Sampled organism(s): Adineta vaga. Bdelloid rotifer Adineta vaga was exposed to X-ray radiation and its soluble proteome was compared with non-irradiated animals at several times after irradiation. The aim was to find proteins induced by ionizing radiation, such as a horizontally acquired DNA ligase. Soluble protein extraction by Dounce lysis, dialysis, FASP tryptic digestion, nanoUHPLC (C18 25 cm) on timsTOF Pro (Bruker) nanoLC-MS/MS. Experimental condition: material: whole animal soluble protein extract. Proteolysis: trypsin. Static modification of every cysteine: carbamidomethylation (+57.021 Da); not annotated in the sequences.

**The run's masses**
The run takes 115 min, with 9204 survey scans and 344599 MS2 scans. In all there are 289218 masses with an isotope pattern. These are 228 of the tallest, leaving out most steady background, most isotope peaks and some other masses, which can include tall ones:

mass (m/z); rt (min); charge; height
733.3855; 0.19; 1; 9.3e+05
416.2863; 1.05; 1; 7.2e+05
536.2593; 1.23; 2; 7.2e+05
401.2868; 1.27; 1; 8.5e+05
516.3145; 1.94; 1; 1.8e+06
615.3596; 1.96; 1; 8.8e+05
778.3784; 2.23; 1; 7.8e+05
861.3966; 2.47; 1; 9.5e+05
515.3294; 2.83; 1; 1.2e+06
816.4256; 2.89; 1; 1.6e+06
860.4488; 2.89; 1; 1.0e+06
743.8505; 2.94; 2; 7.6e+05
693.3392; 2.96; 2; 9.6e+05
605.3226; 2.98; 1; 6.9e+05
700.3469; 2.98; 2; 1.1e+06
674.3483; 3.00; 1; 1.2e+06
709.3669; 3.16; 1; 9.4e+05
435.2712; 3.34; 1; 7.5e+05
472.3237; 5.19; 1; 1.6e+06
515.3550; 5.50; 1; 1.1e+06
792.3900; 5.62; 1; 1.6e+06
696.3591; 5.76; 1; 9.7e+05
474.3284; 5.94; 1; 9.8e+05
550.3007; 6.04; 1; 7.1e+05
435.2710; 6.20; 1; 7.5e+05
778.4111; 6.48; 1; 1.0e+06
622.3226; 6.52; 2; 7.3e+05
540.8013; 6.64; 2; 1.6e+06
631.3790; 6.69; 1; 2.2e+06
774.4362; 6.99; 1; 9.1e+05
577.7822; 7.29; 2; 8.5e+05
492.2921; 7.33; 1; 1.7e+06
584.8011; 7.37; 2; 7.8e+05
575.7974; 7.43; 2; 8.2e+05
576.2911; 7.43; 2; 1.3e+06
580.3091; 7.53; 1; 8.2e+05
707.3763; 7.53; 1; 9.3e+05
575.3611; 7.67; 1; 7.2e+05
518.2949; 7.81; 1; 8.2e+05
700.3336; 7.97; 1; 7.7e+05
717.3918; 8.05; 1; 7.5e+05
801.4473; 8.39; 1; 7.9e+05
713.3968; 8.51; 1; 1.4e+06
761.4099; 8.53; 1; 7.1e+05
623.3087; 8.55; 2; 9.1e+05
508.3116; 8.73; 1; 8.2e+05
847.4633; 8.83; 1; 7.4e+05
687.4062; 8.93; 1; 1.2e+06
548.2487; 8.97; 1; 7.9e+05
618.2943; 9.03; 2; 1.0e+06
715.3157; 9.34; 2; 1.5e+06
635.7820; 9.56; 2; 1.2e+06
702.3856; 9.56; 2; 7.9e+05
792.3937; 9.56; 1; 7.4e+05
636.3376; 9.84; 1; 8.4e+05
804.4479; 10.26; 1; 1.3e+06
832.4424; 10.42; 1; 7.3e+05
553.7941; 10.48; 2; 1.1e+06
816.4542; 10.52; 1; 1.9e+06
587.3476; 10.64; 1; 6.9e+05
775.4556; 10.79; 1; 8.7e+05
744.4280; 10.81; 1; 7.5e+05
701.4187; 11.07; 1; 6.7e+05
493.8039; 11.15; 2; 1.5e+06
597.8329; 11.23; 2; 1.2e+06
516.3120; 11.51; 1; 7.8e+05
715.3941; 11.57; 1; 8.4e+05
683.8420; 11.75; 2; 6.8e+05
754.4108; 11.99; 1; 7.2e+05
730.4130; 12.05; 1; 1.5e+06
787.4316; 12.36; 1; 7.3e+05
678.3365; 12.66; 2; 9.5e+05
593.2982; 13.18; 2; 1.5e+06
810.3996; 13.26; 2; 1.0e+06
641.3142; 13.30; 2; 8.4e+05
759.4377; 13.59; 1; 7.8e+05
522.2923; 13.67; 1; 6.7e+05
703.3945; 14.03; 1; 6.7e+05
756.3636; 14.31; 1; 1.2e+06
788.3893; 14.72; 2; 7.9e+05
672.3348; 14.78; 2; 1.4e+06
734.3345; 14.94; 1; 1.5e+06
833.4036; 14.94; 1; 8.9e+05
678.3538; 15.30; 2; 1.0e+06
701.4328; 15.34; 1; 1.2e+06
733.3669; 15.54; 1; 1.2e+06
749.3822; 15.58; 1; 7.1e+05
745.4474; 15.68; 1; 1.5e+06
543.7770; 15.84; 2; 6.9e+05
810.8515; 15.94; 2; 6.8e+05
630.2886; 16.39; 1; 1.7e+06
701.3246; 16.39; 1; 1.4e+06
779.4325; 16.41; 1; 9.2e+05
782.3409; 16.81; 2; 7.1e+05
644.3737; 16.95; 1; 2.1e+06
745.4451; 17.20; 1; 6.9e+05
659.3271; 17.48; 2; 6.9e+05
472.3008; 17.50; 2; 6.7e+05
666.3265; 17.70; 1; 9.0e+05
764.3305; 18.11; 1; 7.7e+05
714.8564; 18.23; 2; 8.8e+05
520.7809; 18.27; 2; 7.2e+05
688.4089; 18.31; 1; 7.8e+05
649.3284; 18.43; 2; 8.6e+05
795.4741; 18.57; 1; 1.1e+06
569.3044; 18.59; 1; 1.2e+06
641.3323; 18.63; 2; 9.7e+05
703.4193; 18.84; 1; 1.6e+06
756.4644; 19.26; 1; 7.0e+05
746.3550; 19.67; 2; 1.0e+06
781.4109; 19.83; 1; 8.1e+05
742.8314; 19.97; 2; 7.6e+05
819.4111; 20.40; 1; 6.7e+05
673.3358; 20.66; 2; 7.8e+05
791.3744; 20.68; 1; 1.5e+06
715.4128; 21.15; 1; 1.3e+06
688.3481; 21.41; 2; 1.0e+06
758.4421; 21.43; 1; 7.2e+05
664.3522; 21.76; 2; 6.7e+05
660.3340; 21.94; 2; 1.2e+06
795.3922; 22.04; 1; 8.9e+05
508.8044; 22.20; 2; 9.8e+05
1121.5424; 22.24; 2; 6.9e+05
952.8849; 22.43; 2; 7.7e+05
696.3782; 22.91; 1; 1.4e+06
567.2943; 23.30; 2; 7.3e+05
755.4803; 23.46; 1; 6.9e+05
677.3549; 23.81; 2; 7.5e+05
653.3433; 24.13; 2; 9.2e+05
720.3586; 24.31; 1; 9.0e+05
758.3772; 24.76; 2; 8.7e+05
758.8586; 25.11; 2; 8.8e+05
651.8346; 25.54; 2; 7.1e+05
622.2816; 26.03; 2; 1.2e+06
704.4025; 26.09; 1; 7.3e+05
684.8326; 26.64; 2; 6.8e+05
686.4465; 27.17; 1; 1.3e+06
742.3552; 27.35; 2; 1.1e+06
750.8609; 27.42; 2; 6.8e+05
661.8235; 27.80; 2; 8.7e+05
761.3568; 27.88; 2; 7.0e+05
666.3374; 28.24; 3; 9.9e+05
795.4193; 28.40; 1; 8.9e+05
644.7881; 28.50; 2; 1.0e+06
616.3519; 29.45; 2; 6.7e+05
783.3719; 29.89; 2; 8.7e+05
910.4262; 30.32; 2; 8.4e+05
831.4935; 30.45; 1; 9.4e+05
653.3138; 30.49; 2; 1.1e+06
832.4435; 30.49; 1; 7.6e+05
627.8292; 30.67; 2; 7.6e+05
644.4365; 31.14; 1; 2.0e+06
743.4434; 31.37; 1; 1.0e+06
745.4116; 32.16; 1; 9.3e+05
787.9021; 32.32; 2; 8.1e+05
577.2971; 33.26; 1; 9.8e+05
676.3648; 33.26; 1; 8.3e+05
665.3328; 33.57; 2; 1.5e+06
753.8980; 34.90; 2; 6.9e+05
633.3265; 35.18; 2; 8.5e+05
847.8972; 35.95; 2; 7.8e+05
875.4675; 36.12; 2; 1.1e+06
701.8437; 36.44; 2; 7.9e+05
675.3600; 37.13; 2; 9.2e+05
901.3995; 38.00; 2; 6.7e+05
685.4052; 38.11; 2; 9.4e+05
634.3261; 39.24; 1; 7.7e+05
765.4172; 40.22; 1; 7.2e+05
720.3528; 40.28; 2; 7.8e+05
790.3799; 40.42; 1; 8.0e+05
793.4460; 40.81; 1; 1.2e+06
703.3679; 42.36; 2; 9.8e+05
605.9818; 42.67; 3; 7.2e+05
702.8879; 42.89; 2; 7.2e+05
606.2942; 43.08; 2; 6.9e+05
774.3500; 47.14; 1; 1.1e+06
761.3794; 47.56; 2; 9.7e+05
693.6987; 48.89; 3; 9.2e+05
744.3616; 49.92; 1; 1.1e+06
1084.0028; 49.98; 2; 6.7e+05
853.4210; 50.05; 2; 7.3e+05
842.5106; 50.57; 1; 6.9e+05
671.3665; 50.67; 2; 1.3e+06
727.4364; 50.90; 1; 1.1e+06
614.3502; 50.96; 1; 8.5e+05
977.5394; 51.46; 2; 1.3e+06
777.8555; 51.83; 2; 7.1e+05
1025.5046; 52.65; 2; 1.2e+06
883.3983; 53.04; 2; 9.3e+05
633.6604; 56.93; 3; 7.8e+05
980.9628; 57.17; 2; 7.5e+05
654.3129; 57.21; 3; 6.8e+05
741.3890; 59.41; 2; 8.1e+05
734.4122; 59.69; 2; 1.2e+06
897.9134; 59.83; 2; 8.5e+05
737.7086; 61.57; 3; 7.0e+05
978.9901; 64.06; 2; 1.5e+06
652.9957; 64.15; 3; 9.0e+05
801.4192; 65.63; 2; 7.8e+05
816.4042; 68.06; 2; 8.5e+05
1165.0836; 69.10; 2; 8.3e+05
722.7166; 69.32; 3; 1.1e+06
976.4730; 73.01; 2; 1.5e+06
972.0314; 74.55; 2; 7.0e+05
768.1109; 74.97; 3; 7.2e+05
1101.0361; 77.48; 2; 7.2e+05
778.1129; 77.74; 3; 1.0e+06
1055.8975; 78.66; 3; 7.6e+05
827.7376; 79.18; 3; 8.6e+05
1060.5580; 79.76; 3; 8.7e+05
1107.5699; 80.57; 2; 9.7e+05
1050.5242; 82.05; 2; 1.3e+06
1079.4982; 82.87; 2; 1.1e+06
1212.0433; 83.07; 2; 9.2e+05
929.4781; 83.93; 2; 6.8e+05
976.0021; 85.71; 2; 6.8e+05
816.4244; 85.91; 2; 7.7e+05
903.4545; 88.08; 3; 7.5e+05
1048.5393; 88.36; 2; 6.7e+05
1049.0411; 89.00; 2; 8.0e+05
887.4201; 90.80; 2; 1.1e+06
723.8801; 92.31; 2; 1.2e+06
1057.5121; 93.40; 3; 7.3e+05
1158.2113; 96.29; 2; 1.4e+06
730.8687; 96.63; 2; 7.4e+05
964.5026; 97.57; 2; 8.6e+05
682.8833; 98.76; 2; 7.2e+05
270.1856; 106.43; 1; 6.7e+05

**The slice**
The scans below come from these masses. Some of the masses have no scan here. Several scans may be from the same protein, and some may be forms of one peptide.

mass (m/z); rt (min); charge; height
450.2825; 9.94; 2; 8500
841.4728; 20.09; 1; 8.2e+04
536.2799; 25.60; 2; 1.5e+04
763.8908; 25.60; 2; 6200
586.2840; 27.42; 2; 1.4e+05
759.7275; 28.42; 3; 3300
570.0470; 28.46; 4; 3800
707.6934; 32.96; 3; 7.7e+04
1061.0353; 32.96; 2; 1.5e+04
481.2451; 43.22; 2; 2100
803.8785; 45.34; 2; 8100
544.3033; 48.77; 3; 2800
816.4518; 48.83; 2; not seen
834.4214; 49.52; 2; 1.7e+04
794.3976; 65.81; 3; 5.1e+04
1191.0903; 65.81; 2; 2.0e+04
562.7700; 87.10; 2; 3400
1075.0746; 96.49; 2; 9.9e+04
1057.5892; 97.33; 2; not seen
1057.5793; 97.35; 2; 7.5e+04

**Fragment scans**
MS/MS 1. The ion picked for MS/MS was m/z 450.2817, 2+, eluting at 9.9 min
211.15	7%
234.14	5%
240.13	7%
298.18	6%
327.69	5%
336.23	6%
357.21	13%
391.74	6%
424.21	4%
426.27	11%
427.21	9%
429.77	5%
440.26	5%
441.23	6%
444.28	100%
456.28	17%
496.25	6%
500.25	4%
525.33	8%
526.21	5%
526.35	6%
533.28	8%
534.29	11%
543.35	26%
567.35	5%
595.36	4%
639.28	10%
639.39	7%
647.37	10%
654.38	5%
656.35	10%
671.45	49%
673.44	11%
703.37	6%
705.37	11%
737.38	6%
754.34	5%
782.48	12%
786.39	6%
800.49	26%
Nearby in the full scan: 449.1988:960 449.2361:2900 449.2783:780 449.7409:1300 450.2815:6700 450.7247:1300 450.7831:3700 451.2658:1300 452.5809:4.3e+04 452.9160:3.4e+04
Proposed sequence: VEKVPLSK
P(correct): 99%
Competing matches: -
From: Guanine nucleotide-binding protein subunit gamma (XAT740_LOCUS62506, A0A816HJH7, Adineta ricciae)
Fragment ions: y(4) at 444.28 | y(6) at 671.45 | y(7) at 800.49 | y(5) at 543.35 | b(4) at 456.28 | b(3) at 357.21 | y(7)-H2O at 782.48 | y(4)-H2O at 426.27 | int(PL) at 211.15 | int(PLS) at 298.18 | y(6)²⁺ at 336.23

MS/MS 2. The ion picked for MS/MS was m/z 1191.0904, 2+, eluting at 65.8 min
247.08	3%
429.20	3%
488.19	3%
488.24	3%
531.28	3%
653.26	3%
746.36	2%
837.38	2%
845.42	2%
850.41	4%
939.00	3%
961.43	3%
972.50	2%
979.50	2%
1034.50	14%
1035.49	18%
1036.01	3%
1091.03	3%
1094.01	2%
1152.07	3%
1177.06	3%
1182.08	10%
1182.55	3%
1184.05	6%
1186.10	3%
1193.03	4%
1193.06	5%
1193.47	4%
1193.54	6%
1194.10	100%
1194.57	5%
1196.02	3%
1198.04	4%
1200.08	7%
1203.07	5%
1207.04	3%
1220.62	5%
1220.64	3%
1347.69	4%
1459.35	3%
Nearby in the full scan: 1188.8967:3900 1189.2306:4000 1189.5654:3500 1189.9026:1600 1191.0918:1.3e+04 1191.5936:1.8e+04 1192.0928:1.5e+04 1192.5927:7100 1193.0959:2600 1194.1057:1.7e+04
Proposed sequence: SILPSDDHLQIQPSGDFEQVR
P(correct): 60%
Competing matches: -
From: polynucleotide adenylyltransferase (EDS130_LOCUS29523, A0A814A6V7, Adineta ricciae), if the peptide is right
Fragment ions: y(9) M+1 at 1035.49 | y(9) at 1034.50 | p-H2O²⁺ at 1182.08 | y(7) at 850.41 | b(12) at 1347.69 | y(4) at 531.28 | y(19)²⁺ at 1091.03

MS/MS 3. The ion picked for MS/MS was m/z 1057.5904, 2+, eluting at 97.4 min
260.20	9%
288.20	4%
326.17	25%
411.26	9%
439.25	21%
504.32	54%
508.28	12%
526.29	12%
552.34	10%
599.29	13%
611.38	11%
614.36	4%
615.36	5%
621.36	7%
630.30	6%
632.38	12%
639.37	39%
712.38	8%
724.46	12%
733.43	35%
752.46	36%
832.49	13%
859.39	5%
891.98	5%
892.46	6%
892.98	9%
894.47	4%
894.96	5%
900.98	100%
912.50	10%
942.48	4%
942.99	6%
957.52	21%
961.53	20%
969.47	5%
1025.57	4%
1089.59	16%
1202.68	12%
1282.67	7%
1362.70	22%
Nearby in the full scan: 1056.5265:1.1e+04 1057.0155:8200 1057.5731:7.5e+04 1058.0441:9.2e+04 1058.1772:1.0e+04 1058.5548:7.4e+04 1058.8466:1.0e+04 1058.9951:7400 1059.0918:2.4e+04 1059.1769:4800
Proposed sequence: SLLPDLICLQEVTQPFLK
P(correct): 99%
Competing matches: -
From: polynucleotide adenylyltransferase (EDS130_LOCUS29523, A0A814A6V7, Adineta ricciae)
Fragment ions: y(15)²⁺ at 900.98 | y(4) at 504.32 | b(6) at 639.37 | b(7) at 752.46 | y(6) at 733.43 | int(LPD) at 326.17 | y(11) at 1362.70 | int(LLPD) at 439.25 | y(16)²⁺ at 957.52 | y(8) at 961.53 | y(9) at 1089.59 | y(7) at 832.49 | int(PDLIC) at 599.29 | y(5) at 632.38 | y(10) at 1202.68 | b(5)-H2O at 508.28 | b(5) at 526.29 | a(7) at 724.46 | a(6) at 611.38 | b(8) at 912.50 | y(2) at 260.20 | b(4) at 411.26 | b(6)-H2O at 621.36 | b(11) at 1282.67 | y(15)-NH3²⁺ at 892.46 | y(5)-NH3 at 615.36 | y(15)-H2O²⁺ at 891.98 | b(8)-H2O at 894.47 | b(9) at 1025.57

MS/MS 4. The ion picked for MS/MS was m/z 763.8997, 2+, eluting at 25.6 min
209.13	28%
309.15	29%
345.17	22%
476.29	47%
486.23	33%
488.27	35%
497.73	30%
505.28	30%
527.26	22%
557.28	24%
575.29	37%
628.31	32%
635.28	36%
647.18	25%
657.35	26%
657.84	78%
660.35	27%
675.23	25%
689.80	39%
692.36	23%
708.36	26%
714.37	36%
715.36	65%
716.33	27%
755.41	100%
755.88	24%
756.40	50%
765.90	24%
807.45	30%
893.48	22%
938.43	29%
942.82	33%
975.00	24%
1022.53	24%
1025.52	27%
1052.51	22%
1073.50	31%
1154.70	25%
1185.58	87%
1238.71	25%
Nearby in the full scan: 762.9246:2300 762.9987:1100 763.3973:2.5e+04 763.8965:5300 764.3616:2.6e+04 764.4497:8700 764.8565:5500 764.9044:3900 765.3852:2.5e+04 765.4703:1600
Proposed sequence: VNKYESSMIIQSK
P(correct): 99%
Competing matches: -
From: Phosphatidylcholine transfer protein (EDS130_LOCUS8081, A0A813XLG6, Adineta ricciae)
Fragment ions: y(10) at 1185.58 | y(12)²⁺ at 714.37 | b(4) at 505.28 | y(11)²⁺ at 657.35 | y(9) at 1022.53 | y(3)-NH3 at 345.17 | b(9) at 1052.51 | y(8) at 893.48

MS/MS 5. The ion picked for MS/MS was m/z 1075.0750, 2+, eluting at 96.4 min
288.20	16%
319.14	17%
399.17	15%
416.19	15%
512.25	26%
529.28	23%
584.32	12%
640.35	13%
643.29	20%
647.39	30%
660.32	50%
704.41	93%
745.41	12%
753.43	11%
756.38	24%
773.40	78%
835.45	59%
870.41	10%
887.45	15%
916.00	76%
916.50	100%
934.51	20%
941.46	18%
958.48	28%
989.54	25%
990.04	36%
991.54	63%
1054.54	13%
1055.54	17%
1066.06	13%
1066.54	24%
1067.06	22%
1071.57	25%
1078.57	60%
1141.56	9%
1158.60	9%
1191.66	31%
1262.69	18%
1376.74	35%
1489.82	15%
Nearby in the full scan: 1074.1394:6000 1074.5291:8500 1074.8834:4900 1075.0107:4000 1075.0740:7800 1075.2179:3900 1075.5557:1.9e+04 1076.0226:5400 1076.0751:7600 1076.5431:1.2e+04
Proposed sequence: no reliable match

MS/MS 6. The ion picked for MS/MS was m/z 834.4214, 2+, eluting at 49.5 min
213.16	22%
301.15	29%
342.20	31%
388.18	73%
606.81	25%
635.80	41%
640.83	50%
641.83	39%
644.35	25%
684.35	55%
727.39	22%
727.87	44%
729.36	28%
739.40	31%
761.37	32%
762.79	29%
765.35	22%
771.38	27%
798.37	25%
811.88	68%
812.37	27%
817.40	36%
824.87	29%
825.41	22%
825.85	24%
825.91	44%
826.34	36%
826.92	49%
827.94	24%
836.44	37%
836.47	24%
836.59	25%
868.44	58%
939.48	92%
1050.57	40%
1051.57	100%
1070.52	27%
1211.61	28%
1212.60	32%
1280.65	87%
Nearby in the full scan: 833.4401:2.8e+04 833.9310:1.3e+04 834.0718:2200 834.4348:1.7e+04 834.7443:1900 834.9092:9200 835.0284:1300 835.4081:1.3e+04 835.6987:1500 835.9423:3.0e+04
Proposed sequence: SNVSPLMAEQYTVTK
P(correct): 90%
Competing matches: -
From: Uncharacterized protein (EDS130_LOCUS37875, A0A814BF31, Adineta ricciae)
Fragment ions: y(8) at 939.48 | y(11) at 1280.65 | b(4) at 388.18 | y(7) at 868.44 | y(12)²⁺ at 684.35 | y(11)²⁺ at 640.83 | p-NH3²⁺ at 825.91 | y(6) at 739.40 | b(3) at 301.15 | b(7) at 729.36 | y(9) at 1070.52 | p-H2O²⁺ at 825.41

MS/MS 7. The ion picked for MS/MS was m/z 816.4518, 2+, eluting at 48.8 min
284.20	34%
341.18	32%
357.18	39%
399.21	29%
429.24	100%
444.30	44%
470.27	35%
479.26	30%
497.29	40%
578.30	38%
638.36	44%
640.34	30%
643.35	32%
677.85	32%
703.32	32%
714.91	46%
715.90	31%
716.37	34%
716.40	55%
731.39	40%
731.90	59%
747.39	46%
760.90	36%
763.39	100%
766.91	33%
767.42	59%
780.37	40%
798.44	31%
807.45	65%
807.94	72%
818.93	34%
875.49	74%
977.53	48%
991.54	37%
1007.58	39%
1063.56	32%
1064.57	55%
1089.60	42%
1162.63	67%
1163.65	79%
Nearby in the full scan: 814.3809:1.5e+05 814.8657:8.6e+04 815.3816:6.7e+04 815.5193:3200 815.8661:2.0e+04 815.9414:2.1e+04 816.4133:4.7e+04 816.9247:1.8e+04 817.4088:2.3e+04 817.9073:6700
Proposed sequence: VTIDIVNLHLHSNR at M+1
P(correct): 40%
Competing matches: -
From: polynucleotide adenylyltransferase (EDS130_LOCUS29523, A0A814A6V7, Adineta ricciae), if the peptide is right
Fragment ions: b(4) at 429.24 | y(6) at 763.39 | p-NH3²⁺ at 807.45 | y(12)²⁺ M+1 at 716.40 | y(9) at 1089.60 | y(12)²⁺ at 715.90

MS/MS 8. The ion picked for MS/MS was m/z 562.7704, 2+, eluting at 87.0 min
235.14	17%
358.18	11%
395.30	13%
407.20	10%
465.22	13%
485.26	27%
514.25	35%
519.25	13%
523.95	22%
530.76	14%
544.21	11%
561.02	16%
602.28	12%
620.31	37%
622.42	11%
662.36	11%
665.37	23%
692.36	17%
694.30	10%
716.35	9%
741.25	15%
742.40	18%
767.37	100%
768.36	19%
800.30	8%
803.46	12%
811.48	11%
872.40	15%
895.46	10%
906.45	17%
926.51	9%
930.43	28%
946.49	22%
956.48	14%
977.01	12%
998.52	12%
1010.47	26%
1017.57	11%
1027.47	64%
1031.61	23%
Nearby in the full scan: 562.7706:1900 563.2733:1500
Proposed sequence: unknown

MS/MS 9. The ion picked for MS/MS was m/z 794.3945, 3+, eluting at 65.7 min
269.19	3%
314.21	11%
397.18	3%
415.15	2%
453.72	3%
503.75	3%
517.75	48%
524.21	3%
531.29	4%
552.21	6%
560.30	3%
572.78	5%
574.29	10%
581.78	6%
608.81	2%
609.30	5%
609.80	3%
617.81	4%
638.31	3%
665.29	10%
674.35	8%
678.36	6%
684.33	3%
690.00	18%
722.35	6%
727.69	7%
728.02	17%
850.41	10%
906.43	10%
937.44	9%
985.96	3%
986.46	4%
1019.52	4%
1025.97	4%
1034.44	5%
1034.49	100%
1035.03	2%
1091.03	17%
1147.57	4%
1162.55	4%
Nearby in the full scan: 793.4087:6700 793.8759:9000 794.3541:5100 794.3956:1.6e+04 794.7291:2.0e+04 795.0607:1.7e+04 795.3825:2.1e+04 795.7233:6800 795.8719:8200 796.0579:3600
Proposed sequence: SILPSDDHLQIQPSGDFEQVR
P(correct): 99%
Competing matches: -
From: polynucleotide adenylyltransferase (EDS130_LOCUS29523, A0A814A6V7, Adineta ricciae)
Fragment ions: y(9) at 1034.49 | y(9)²⁺ at 517.75 | y(18)³⁺ at 690.00 | y(19)²⁺ at 1091.03 | y(19)³⁺ M+1 at 728.02 | b(3) at 314.21 | y(7) at 850.41 | int(PSDDHL) at 665.29 | y(8) at 937.44 | b(12)²⁺ at 674.35 | y(19)³⁺ at 727.69 | int(PSDDH) at 552.21 | y(5) at 678.36 | y(10)²⁺ at 581.78 | y(10)-H2O²⁺ at 572.78 | y(4) at 531.29 | y(18)-NH3²⁺ at 1025.97 | y(17)²⁺ M+1 at 986.46 | y(10) at 1162.55 | y(20)²⁺ at 1147.57 | y(11)²⁺ at 638.31 | y(17)²⁺ at 985.96

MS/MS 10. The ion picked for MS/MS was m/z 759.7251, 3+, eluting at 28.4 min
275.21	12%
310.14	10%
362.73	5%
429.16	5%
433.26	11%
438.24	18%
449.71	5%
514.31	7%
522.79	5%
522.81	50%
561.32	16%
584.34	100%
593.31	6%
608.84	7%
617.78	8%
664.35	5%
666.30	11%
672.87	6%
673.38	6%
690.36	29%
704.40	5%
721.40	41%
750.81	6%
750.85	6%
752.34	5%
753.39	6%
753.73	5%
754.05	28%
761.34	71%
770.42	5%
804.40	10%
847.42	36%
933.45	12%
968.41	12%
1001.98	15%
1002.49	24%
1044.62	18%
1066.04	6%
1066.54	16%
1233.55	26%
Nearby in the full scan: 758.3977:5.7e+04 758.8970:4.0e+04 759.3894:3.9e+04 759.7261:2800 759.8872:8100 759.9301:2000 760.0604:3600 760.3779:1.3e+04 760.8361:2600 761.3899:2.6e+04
Proposed sequence: RYIQENEQGDPLIHPPDKK
P(correct): 50%
Competing matches: RYIQENEQGDPLLHPPDKK (prob. 50%)
I/L variants: identical fragment masses.
From: Guanine nucleotide-binding protein subunit gamma (XAT740_LOCUS62506, A0A816HJH7, Adineta ricciae)
Fragment ions, taking the likeliest candidate: y(5) at 584.34 | y(9)²⁺ at 522.81 | y(6) at 721.40 | b(14)²⁺ at 847.42 | b(5) at 690.36 | p-NH3³⁺ at 754.05 | b(10) at 1233.55 | b(17)²⁺ M+1 at 1002.49 | int(PPDK) at 438.24 | y(9) at 1044.62 | b(4) at 561.32 | b(17)²⁺ at 1001.98 | b(7) at 933.45 | y(2) at 275.21 | b(3) at 433.26 | int(PPD) at 310.14 | b(6) at 804.40 | y(11)²⁺ at 608.84 | y(9)-NH3²⁺ at 514.31 | b(18)²⁺ at 1066.04 | y(12)²⁺ at 672.87 | y(12)-NH3²⁺ at 664.35 | p-H2O³⁺ at 753.73

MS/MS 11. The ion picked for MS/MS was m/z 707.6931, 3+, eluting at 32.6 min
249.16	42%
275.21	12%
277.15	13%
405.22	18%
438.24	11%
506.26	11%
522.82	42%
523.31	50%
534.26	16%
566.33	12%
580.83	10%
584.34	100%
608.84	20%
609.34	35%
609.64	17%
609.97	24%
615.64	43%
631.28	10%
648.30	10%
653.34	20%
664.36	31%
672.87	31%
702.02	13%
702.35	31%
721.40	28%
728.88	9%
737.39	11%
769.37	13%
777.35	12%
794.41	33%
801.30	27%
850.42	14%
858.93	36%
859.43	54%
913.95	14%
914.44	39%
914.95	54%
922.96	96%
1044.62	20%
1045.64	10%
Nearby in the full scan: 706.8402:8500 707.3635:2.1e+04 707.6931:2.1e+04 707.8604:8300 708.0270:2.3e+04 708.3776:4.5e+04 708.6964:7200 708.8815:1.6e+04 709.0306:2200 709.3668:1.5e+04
Proposed sequence: YIQENEQGDPLIHPPDKK
P(correct): 50%
Competing matches: YIQENEQGDPLLHPPDKK (prob. 50%)
I/L variants: identical fragment masses.
From: Guanine nucleotide-binding protein subunit gamma (XAT740_LOCUS62506, A0A816HJH7, Adineta ricciae)
Fragment ions, taking the likeliest candidate: y(5) at 584.34 | y(16)²⁺ at 922.96 | y(15)²⁺ M+1 at 859.43 | y(16)-NH3²⁺ M+1 at 914.95 | y(9)²⁺ M+1 at 523.31 | y(16)³⁺ at 615.64 | y(9)²⁺ at 522.82 | a(2) at 249.16 | y(16)-NH3²⁺ at 914.44 | y(15)²⁺ at 858.93 | y(14)²⁺ at 794.41 | p-NH3³⁺ M+1 at 702.35 | y(12)-NH3²⁺ at 664.36 | y(12)²⁺ at 672.87 | y(6) at 721.40 | y(11)²⁺ at 608.84 | y(17)³⁺ at 653.34 | y(9) at 1044.62 | b(3) at 405.22 | b(4) at 534.26 | y(16)-H2O²⁺ at 913.95 | y(15)-NH3²⁺ at 850.42 | b(2) at 277.15 | p-NH3³⁺ at 702.02 | b(13)²⁺ at 769.37 | y(5)-H2O at 566.33 | b(6) at 777.35 | y(2) at 275.21 | a(4) at 506.26 | int(PPDK) at 438.24 | y(13)²⁺ at 737.39 | b(5) at 648.30 | b(5)-NH3 at 631.28 | y(13)-NH3²⁺ at 728.88

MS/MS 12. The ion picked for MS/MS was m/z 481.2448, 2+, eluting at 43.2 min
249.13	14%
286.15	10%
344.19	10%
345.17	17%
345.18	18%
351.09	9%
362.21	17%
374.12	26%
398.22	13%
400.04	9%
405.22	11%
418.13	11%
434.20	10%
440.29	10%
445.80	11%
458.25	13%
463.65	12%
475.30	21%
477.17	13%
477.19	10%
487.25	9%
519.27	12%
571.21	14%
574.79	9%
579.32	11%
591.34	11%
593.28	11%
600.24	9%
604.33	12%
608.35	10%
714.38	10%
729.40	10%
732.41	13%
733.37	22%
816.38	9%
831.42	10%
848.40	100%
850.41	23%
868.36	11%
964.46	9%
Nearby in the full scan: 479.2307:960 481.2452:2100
Proposed sequence: unassigned

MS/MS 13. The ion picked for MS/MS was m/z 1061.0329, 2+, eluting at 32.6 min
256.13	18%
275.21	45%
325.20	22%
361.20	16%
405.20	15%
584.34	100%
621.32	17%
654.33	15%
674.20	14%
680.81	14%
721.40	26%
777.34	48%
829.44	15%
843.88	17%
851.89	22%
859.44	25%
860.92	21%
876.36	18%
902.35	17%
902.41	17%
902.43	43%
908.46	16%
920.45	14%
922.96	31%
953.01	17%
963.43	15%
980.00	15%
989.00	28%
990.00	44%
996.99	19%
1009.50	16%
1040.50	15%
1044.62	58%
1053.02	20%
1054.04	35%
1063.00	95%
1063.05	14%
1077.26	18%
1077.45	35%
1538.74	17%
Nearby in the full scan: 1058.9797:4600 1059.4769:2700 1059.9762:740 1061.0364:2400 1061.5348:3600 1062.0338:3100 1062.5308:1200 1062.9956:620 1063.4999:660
Proposed sequence: YIQENEQGDPLIHPPDKK
P(correct): 45%
Competing matches: YIQENEQGDPLLHPPDKK (prob. 45%)
I/L variants: identical fragment masses.
From: Guanine nucleotide-binding protein subunit gamma (XAT740_LOCUS62506, A0A816HJH7, Adineta ricciae)
Fragment ions, taking the likeliest candidate: y(5) at 584.34 | y(9) at 1044.62 | b(6) at 777.34 | y(2) at 275.21 | b(9) at 1077.45 | y(16)²⁺ at 922.96 | y(6) at 721.40

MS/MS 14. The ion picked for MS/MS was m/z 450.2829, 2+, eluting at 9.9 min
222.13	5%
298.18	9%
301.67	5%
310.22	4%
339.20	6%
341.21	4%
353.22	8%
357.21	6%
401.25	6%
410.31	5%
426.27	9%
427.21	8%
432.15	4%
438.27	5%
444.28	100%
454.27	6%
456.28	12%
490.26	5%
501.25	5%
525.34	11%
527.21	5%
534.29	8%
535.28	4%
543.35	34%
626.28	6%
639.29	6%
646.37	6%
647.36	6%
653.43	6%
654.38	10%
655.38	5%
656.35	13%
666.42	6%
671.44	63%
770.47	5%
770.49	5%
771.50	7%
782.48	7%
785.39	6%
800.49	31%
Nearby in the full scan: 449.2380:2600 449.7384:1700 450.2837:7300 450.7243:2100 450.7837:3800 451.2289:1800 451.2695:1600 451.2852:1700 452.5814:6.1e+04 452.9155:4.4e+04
The same precursor as scan 1 and at about the same time. Recurring here: that scan's b(3), b(4), y(4), y(5), y(6) and y(7).
Proposed sequence: VEKVPLSK
P(correct): 99%
Competing matches: -
From: Guanine nucleotide-binding protein subunit gamma (XAT740_LOCUS62506, A0A816HJH7, Adineta ricciae)
Fragment ions: y(4) at 444.28 | y(6) at 671.44 | y(5) at 543.35 | y(7) at 800.49 | b(4) at 456.28 | y(5)-H2O at 525.34 | y(4)-H2O at 426.27 | int(PLS) at 298.18 | y(7)-H2O at 782.48 | b(3)-H2O at 339.20 | b(6) at 666.42 | y(6)-H2O at 653.43 | b(3) at 357.21 | b(4)-H2O at 438.27

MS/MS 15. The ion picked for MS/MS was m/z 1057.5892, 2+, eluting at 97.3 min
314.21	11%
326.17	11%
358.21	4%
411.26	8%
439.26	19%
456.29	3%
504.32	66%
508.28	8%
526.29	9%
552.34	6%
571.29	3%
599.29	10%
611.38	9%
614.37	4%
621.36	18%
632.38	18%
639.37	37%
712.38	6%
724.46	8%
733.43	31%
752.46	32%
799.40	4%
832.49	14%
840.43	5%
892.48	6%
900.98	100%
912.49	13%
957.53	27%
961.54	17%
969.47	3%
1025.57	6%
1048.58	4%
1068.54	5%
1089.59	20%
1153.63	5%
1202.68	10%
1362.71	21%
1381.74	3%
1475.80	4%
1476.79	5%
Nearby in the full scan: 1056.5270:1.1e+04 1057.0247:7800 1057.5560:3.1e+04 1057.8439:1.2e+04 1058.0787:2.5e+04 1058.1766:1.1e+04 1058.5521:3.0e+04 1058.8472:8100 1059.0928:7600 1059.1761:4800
The same precursor as scan 3 and at about the same time. Shared peaks include scan 3's y(6), y(7), y(8), y(9), y(10), y(11), y(15)²⁺ and y(16)²⁺.
Proposed sequence: SLLPDLICLQEVTQPFLK
P(correct): 99%
Competing matches: -
From: polynucleotide adenylyltransferase (EDS130_LOCUS29523, A0A814A6V7, Adineta ricciae)
Fragment ions: y(15)²⁺ at 900.98 | y(4) at 504.32 | b(6) at 639.37 | b(7) at 752.46 | y(6) at 733.43 | y(16)²⁺ at 957.53 | y(11) at 1362.71 | y(9) at 1089.59 | int(LLPD) at 439.26 | b(6)-H2O at 621.36 | y(5) at 632.38 | y(8) at 961.54 | y(7) at 832.49 | b(8) at 912.49 | b(3) at 314.21 | int(LPD) at 326.17 | int(PDLIC) at 599.29 | y(10) at 1202.68 | a(6) at 611.38 | b(5) at 526.29 | a(7) at 724.46 | b(4) at 411.26 | b(5)-H2O at 508.28 | b(9) at 1025.57 | y(15)-NH3²⁺ at 892.48 | b(10) at 1153.63 | y(12) M+1 at 1476.79 | y(12) at 1475.80 | p-H2O²⁺ at 1048.58 | int(PFL) at 358.21 | b(12) at 1381.74

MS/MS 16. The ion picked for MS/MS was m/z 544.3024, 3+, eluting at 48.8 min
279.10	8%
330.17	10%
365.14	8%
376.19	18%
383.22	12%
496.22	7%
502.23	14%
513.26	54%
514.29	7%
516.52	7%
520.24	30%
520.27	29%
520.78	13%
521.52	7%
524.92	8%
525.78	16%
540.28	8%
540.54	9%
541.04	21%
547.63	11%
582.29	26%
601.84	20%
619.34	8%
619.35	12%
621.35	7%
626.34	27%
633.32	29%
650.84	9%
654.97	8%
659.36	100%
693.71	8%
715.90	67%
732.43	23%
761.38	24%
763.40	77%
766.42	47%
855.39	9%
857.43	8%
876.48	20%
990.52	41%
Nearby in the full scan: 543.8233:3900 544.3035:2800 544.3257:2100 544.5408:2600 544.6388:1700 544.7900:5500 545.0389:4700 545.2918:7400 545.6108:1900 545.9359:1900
Proposed sequence: VTIDIVNLHLHSNR
P(correct): 90%
Competing matches: -
From: polynucleotide adenylyltransferase (EDS130_LOCUS29523, A0A814A6V7, Adineta ricciae)
Fragment ions: y(11)²⁺ at 659.36 | y(6) at 763.40 | y(12)²⁺ at 715.90 | y(4) at 513.26 | y(13)²⁺ at 766.42 | y(8) at 990.52 | y(5) at 626.34 | y(10)²⁺ at 601.84 | y(7) at 876.48 | y(3) at 376.19 | b(11)-H2O²⁺ at 619.35 | int(TID) at 330.17 | y(11)-NH3²⁺ at 650.84 | y(4)-NH3 at 496.22

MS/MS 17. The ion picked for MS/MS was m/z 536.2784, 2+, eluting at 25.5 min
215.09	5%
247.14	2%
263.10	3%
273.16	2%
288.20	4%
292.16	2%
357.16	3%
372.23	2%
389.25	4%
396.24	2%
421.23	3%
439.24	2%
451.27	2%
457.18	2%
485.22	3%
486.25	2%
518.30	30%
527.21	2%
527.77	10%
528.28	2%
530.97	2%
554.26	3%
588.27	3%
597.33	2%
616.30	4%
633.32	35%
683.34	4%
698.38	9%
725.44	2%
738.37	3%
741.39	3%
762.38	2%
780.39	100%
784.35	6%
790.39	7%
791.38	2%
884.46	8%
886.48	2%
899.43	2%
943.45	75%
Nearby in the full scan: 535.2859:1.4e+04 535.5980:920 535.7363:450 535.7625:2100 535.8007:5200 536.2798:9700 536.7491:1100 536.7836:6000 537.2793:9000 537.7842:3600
Proposed sequence: KYFDETLR
P(correct): 99%
Competing matches: -
From: polynucleotide adenylyltransferase (EDS130_LOCUS29523, A0A814A6V7, Adineta ricciae)
Fragment ions: y(6) at 780.39 | y(7) at 943.45 | y(5) at 633.32 | y(4) at 518.30 | p-NH3²⁺ at 527.77 | b(6) at 784.35 | y(2) at 288.20 | y(5)-NH3 at 616.30 | y(3) at 389.25 | b(4) at 554.26 | b(3)-H2O at 421.23 | int(FD) at 263.10 | y(3)-NH3 at 372.23 | b(2) at 292.16 | y(6)-H2O at 762.38

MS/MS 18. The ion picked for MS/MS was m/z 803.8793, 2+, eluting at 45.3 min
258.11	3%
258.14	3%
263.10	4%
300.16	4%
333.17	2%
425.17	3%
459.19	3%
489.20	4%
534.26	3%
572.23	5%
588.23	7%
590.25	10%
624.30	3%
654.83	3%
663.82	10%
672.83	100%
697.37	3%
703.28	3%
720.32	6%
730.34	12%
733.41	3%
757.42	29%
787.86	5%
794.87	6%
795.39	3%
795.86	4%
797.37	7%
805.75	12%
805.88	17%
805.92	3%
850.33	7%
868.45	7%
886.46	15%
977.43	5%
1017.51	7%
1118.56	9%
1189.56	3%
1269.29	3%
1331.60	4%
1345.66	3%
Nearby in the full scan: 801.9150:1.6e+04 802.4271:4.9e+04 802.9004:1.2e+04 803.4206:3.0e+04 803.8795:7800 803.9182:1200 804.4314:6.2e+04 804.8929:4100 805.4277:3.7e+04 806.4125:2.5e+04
Proposed sequence: FDPETMEPLRDEK
P(correct): 99%
Competing matches: -
From: Phosphatidylcholine transfer protein (EDS130_LOCUS8081, A0A813XLG6, Adineta ricciae)
Fragment ions: y(11)²⁺ at 672.83 | y(6) at 757.42 | y(7) at 886.46 | y(12)²⁺ at 730.34 | y(11)-H2O²⁺ at 663.82 | b(5) at 590.25 | y(9) at 1118.56 | b(7) at 850.33 | y(8) at 1017.51 | y(7)-H2O at 868.45 | int(PETME) at 588.23 | p-H2O²⁺ at 794.87 | b(5)-H2O at 572.23 | b(11) at 1331.60 | b(2) at 263.10 | b(4) at 489.20 | y(2)-H2O at 258.14 | int(PETM) at 459.19 | b(6)-H2O at 703.28 | y(10)²⁺ at 624.30

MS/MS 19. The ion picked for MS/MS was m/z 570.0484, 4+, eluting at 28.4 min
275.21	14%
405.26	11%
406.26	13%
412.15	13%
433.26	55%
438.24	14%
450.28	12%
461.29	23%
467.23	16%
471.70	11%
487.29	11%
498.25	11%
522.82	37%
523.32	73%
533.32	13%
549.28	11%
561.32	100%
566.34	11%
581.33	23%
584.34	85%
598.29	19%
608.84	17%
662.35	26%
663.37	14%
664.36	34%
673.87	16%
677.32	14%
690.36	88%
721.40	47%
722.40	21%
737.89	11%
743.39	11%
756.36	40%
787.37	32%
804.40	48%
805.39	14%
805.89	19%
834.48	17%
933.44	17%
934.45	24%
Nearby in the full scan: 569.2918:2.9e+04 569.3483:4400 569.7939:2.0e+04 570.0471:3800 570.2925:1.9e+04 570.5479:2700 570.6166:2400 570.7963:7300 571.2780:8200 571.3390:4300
Proposed sequence: RYIQENEQGDPLIHPPDKK
P(correct): 50%
Competing matches: RYIQENEQGDPLLHPPDKK (prob. 50%)
I/L variants: identical fragment masses.
From: Guanine nucleotide-binding protein subunit gamma (XAT740_LOCUS62506, A0A816HJH7, Adineta ricciae)
Fragment ions, taking the likeliest candidate: b(4) at 561.32 | b(5) at 690.36 | y(5) at 584.34 | b(3) at 433.26 | b(6) at 804.40 | y(6) at 721.40 | y(9)²⁺ at 522.82 | y(12)-NH3²⁺ at 664.36 | b(6)-NH3 at 787.37 | int(PLIH) at 461.29 | y(7) at 834.48 | y(11)²⁺ at 608.84 | b(7) at 933.44 | b(7)²⁺ at 467.23 | y(2) at 275.21 | a(4) at 533.32 | y(5)-H2O at 566.34 | a(3) at 405.26 | y(4) at 487.29

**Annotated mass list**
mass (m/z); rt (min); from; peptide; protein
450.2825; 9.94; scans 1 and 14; VEKVPLSK; Guanine nucleotide-binding protein subunit gamma (A0A816HJH7)
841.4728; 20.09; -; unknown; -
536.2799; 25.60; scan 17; KYFDETLR; polynucleotide adenylyltransferase (A0A814A6V7)
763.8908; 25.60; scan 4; VNKYESSMIIQSK; Phosphatidylcholine transfer protein (A0A813XLG6)
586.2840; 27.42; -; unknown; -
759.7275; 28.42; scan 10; RYIQENEQGDPLIHPPDKK (I or L uncertain); Guanine nucleotide-binding protein subunit gamma (A0A816HJH7)
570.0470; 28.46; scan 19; RYIQENEQGDPLIHPPDKK (I or L uncertain); Guanine nucleotide-binding protein subunit gamma (A0A816HJH7)
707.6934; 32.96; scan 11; YIQENEQGDPLIHPPDKK (I or L uncertain); Guanine nucleotide-binding protein subunit gamma (A0A816HJH7)
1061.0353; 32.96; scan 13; YIQENEQGDPLIHPPDKK (I or L uncertain); Guanine nucleotide-binding protein subunit gamma (A0A816HJH7)
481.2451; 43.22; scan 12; unknown; -
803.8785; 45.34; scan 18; FDPETMEPLRDEK; Phosphatidylcholine transfer protein (A0A813XLG6)
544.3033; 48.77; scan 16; VTIDIVNLHLHSNR; polynucleotide adenylyltransferase (A0A814A6V7)
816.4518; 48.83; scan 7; VTIDIVNLHLHSNR at M+1 (only a guess); polynucleotide adenylyltransferase (A0A814A6V7), if the peptide is right
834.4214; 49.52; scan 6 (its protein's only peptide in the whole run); SNVSPLMAEQYTVTK; Uncharacterized protein (A0A814BF31) (rests on one peptide)
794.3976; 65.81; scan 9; SILPSDDHLQIQPSGDFEQVR; polynucleotide adenylyltransferase (A0A814A6V7)
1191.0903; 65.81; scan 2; SILPSDDHLQIQPSGDFEQVR (uncertain); polynucleotide adenylyltransferase (A0A814A6V7), if the peptide is right
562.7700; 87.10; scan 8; unknown; -
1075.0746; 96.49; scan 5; unknown; -
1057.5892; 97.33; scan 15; SLLPDLICLQEVTQPFLK; polynucleotide adenylyltransferase (A0A814A6V7)
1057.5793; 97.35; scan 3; SLLPDLICLQEVTQPFLK; polynucleotide adenylyltransferase (A0A814A6V7)

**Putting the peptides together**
- Scans 1, 10, 11, 13, 14 and 19: 3 peptides of Guanine nucleotide-binding protein subunit gamma (XAT740_LOCUS62506, A0A816HJH7, Adineta ricciae). These scans cover residues 19-26 and 33-51 of its 60 residues.
- Scans 3, 9, 15, 16 and 17: 4 peptides of polynucleotide adenylyltransferase (EDS130_LOCUS29523, A0A814A6V7, Adineta ricciae). These scans cover residues 24-44, 96-103, 322-339 and 421-434 of its 1256 residues. Scans 2 and 7 may belong here too.
- Scans 4 and 18: 2 peptides of Phosphatidylcholine transfer protein (EDS130_LOCUS8081, A0A813XLG6, Adineta ricciae). These scans cover residues 397-409 and 843-855 of its 927 residues.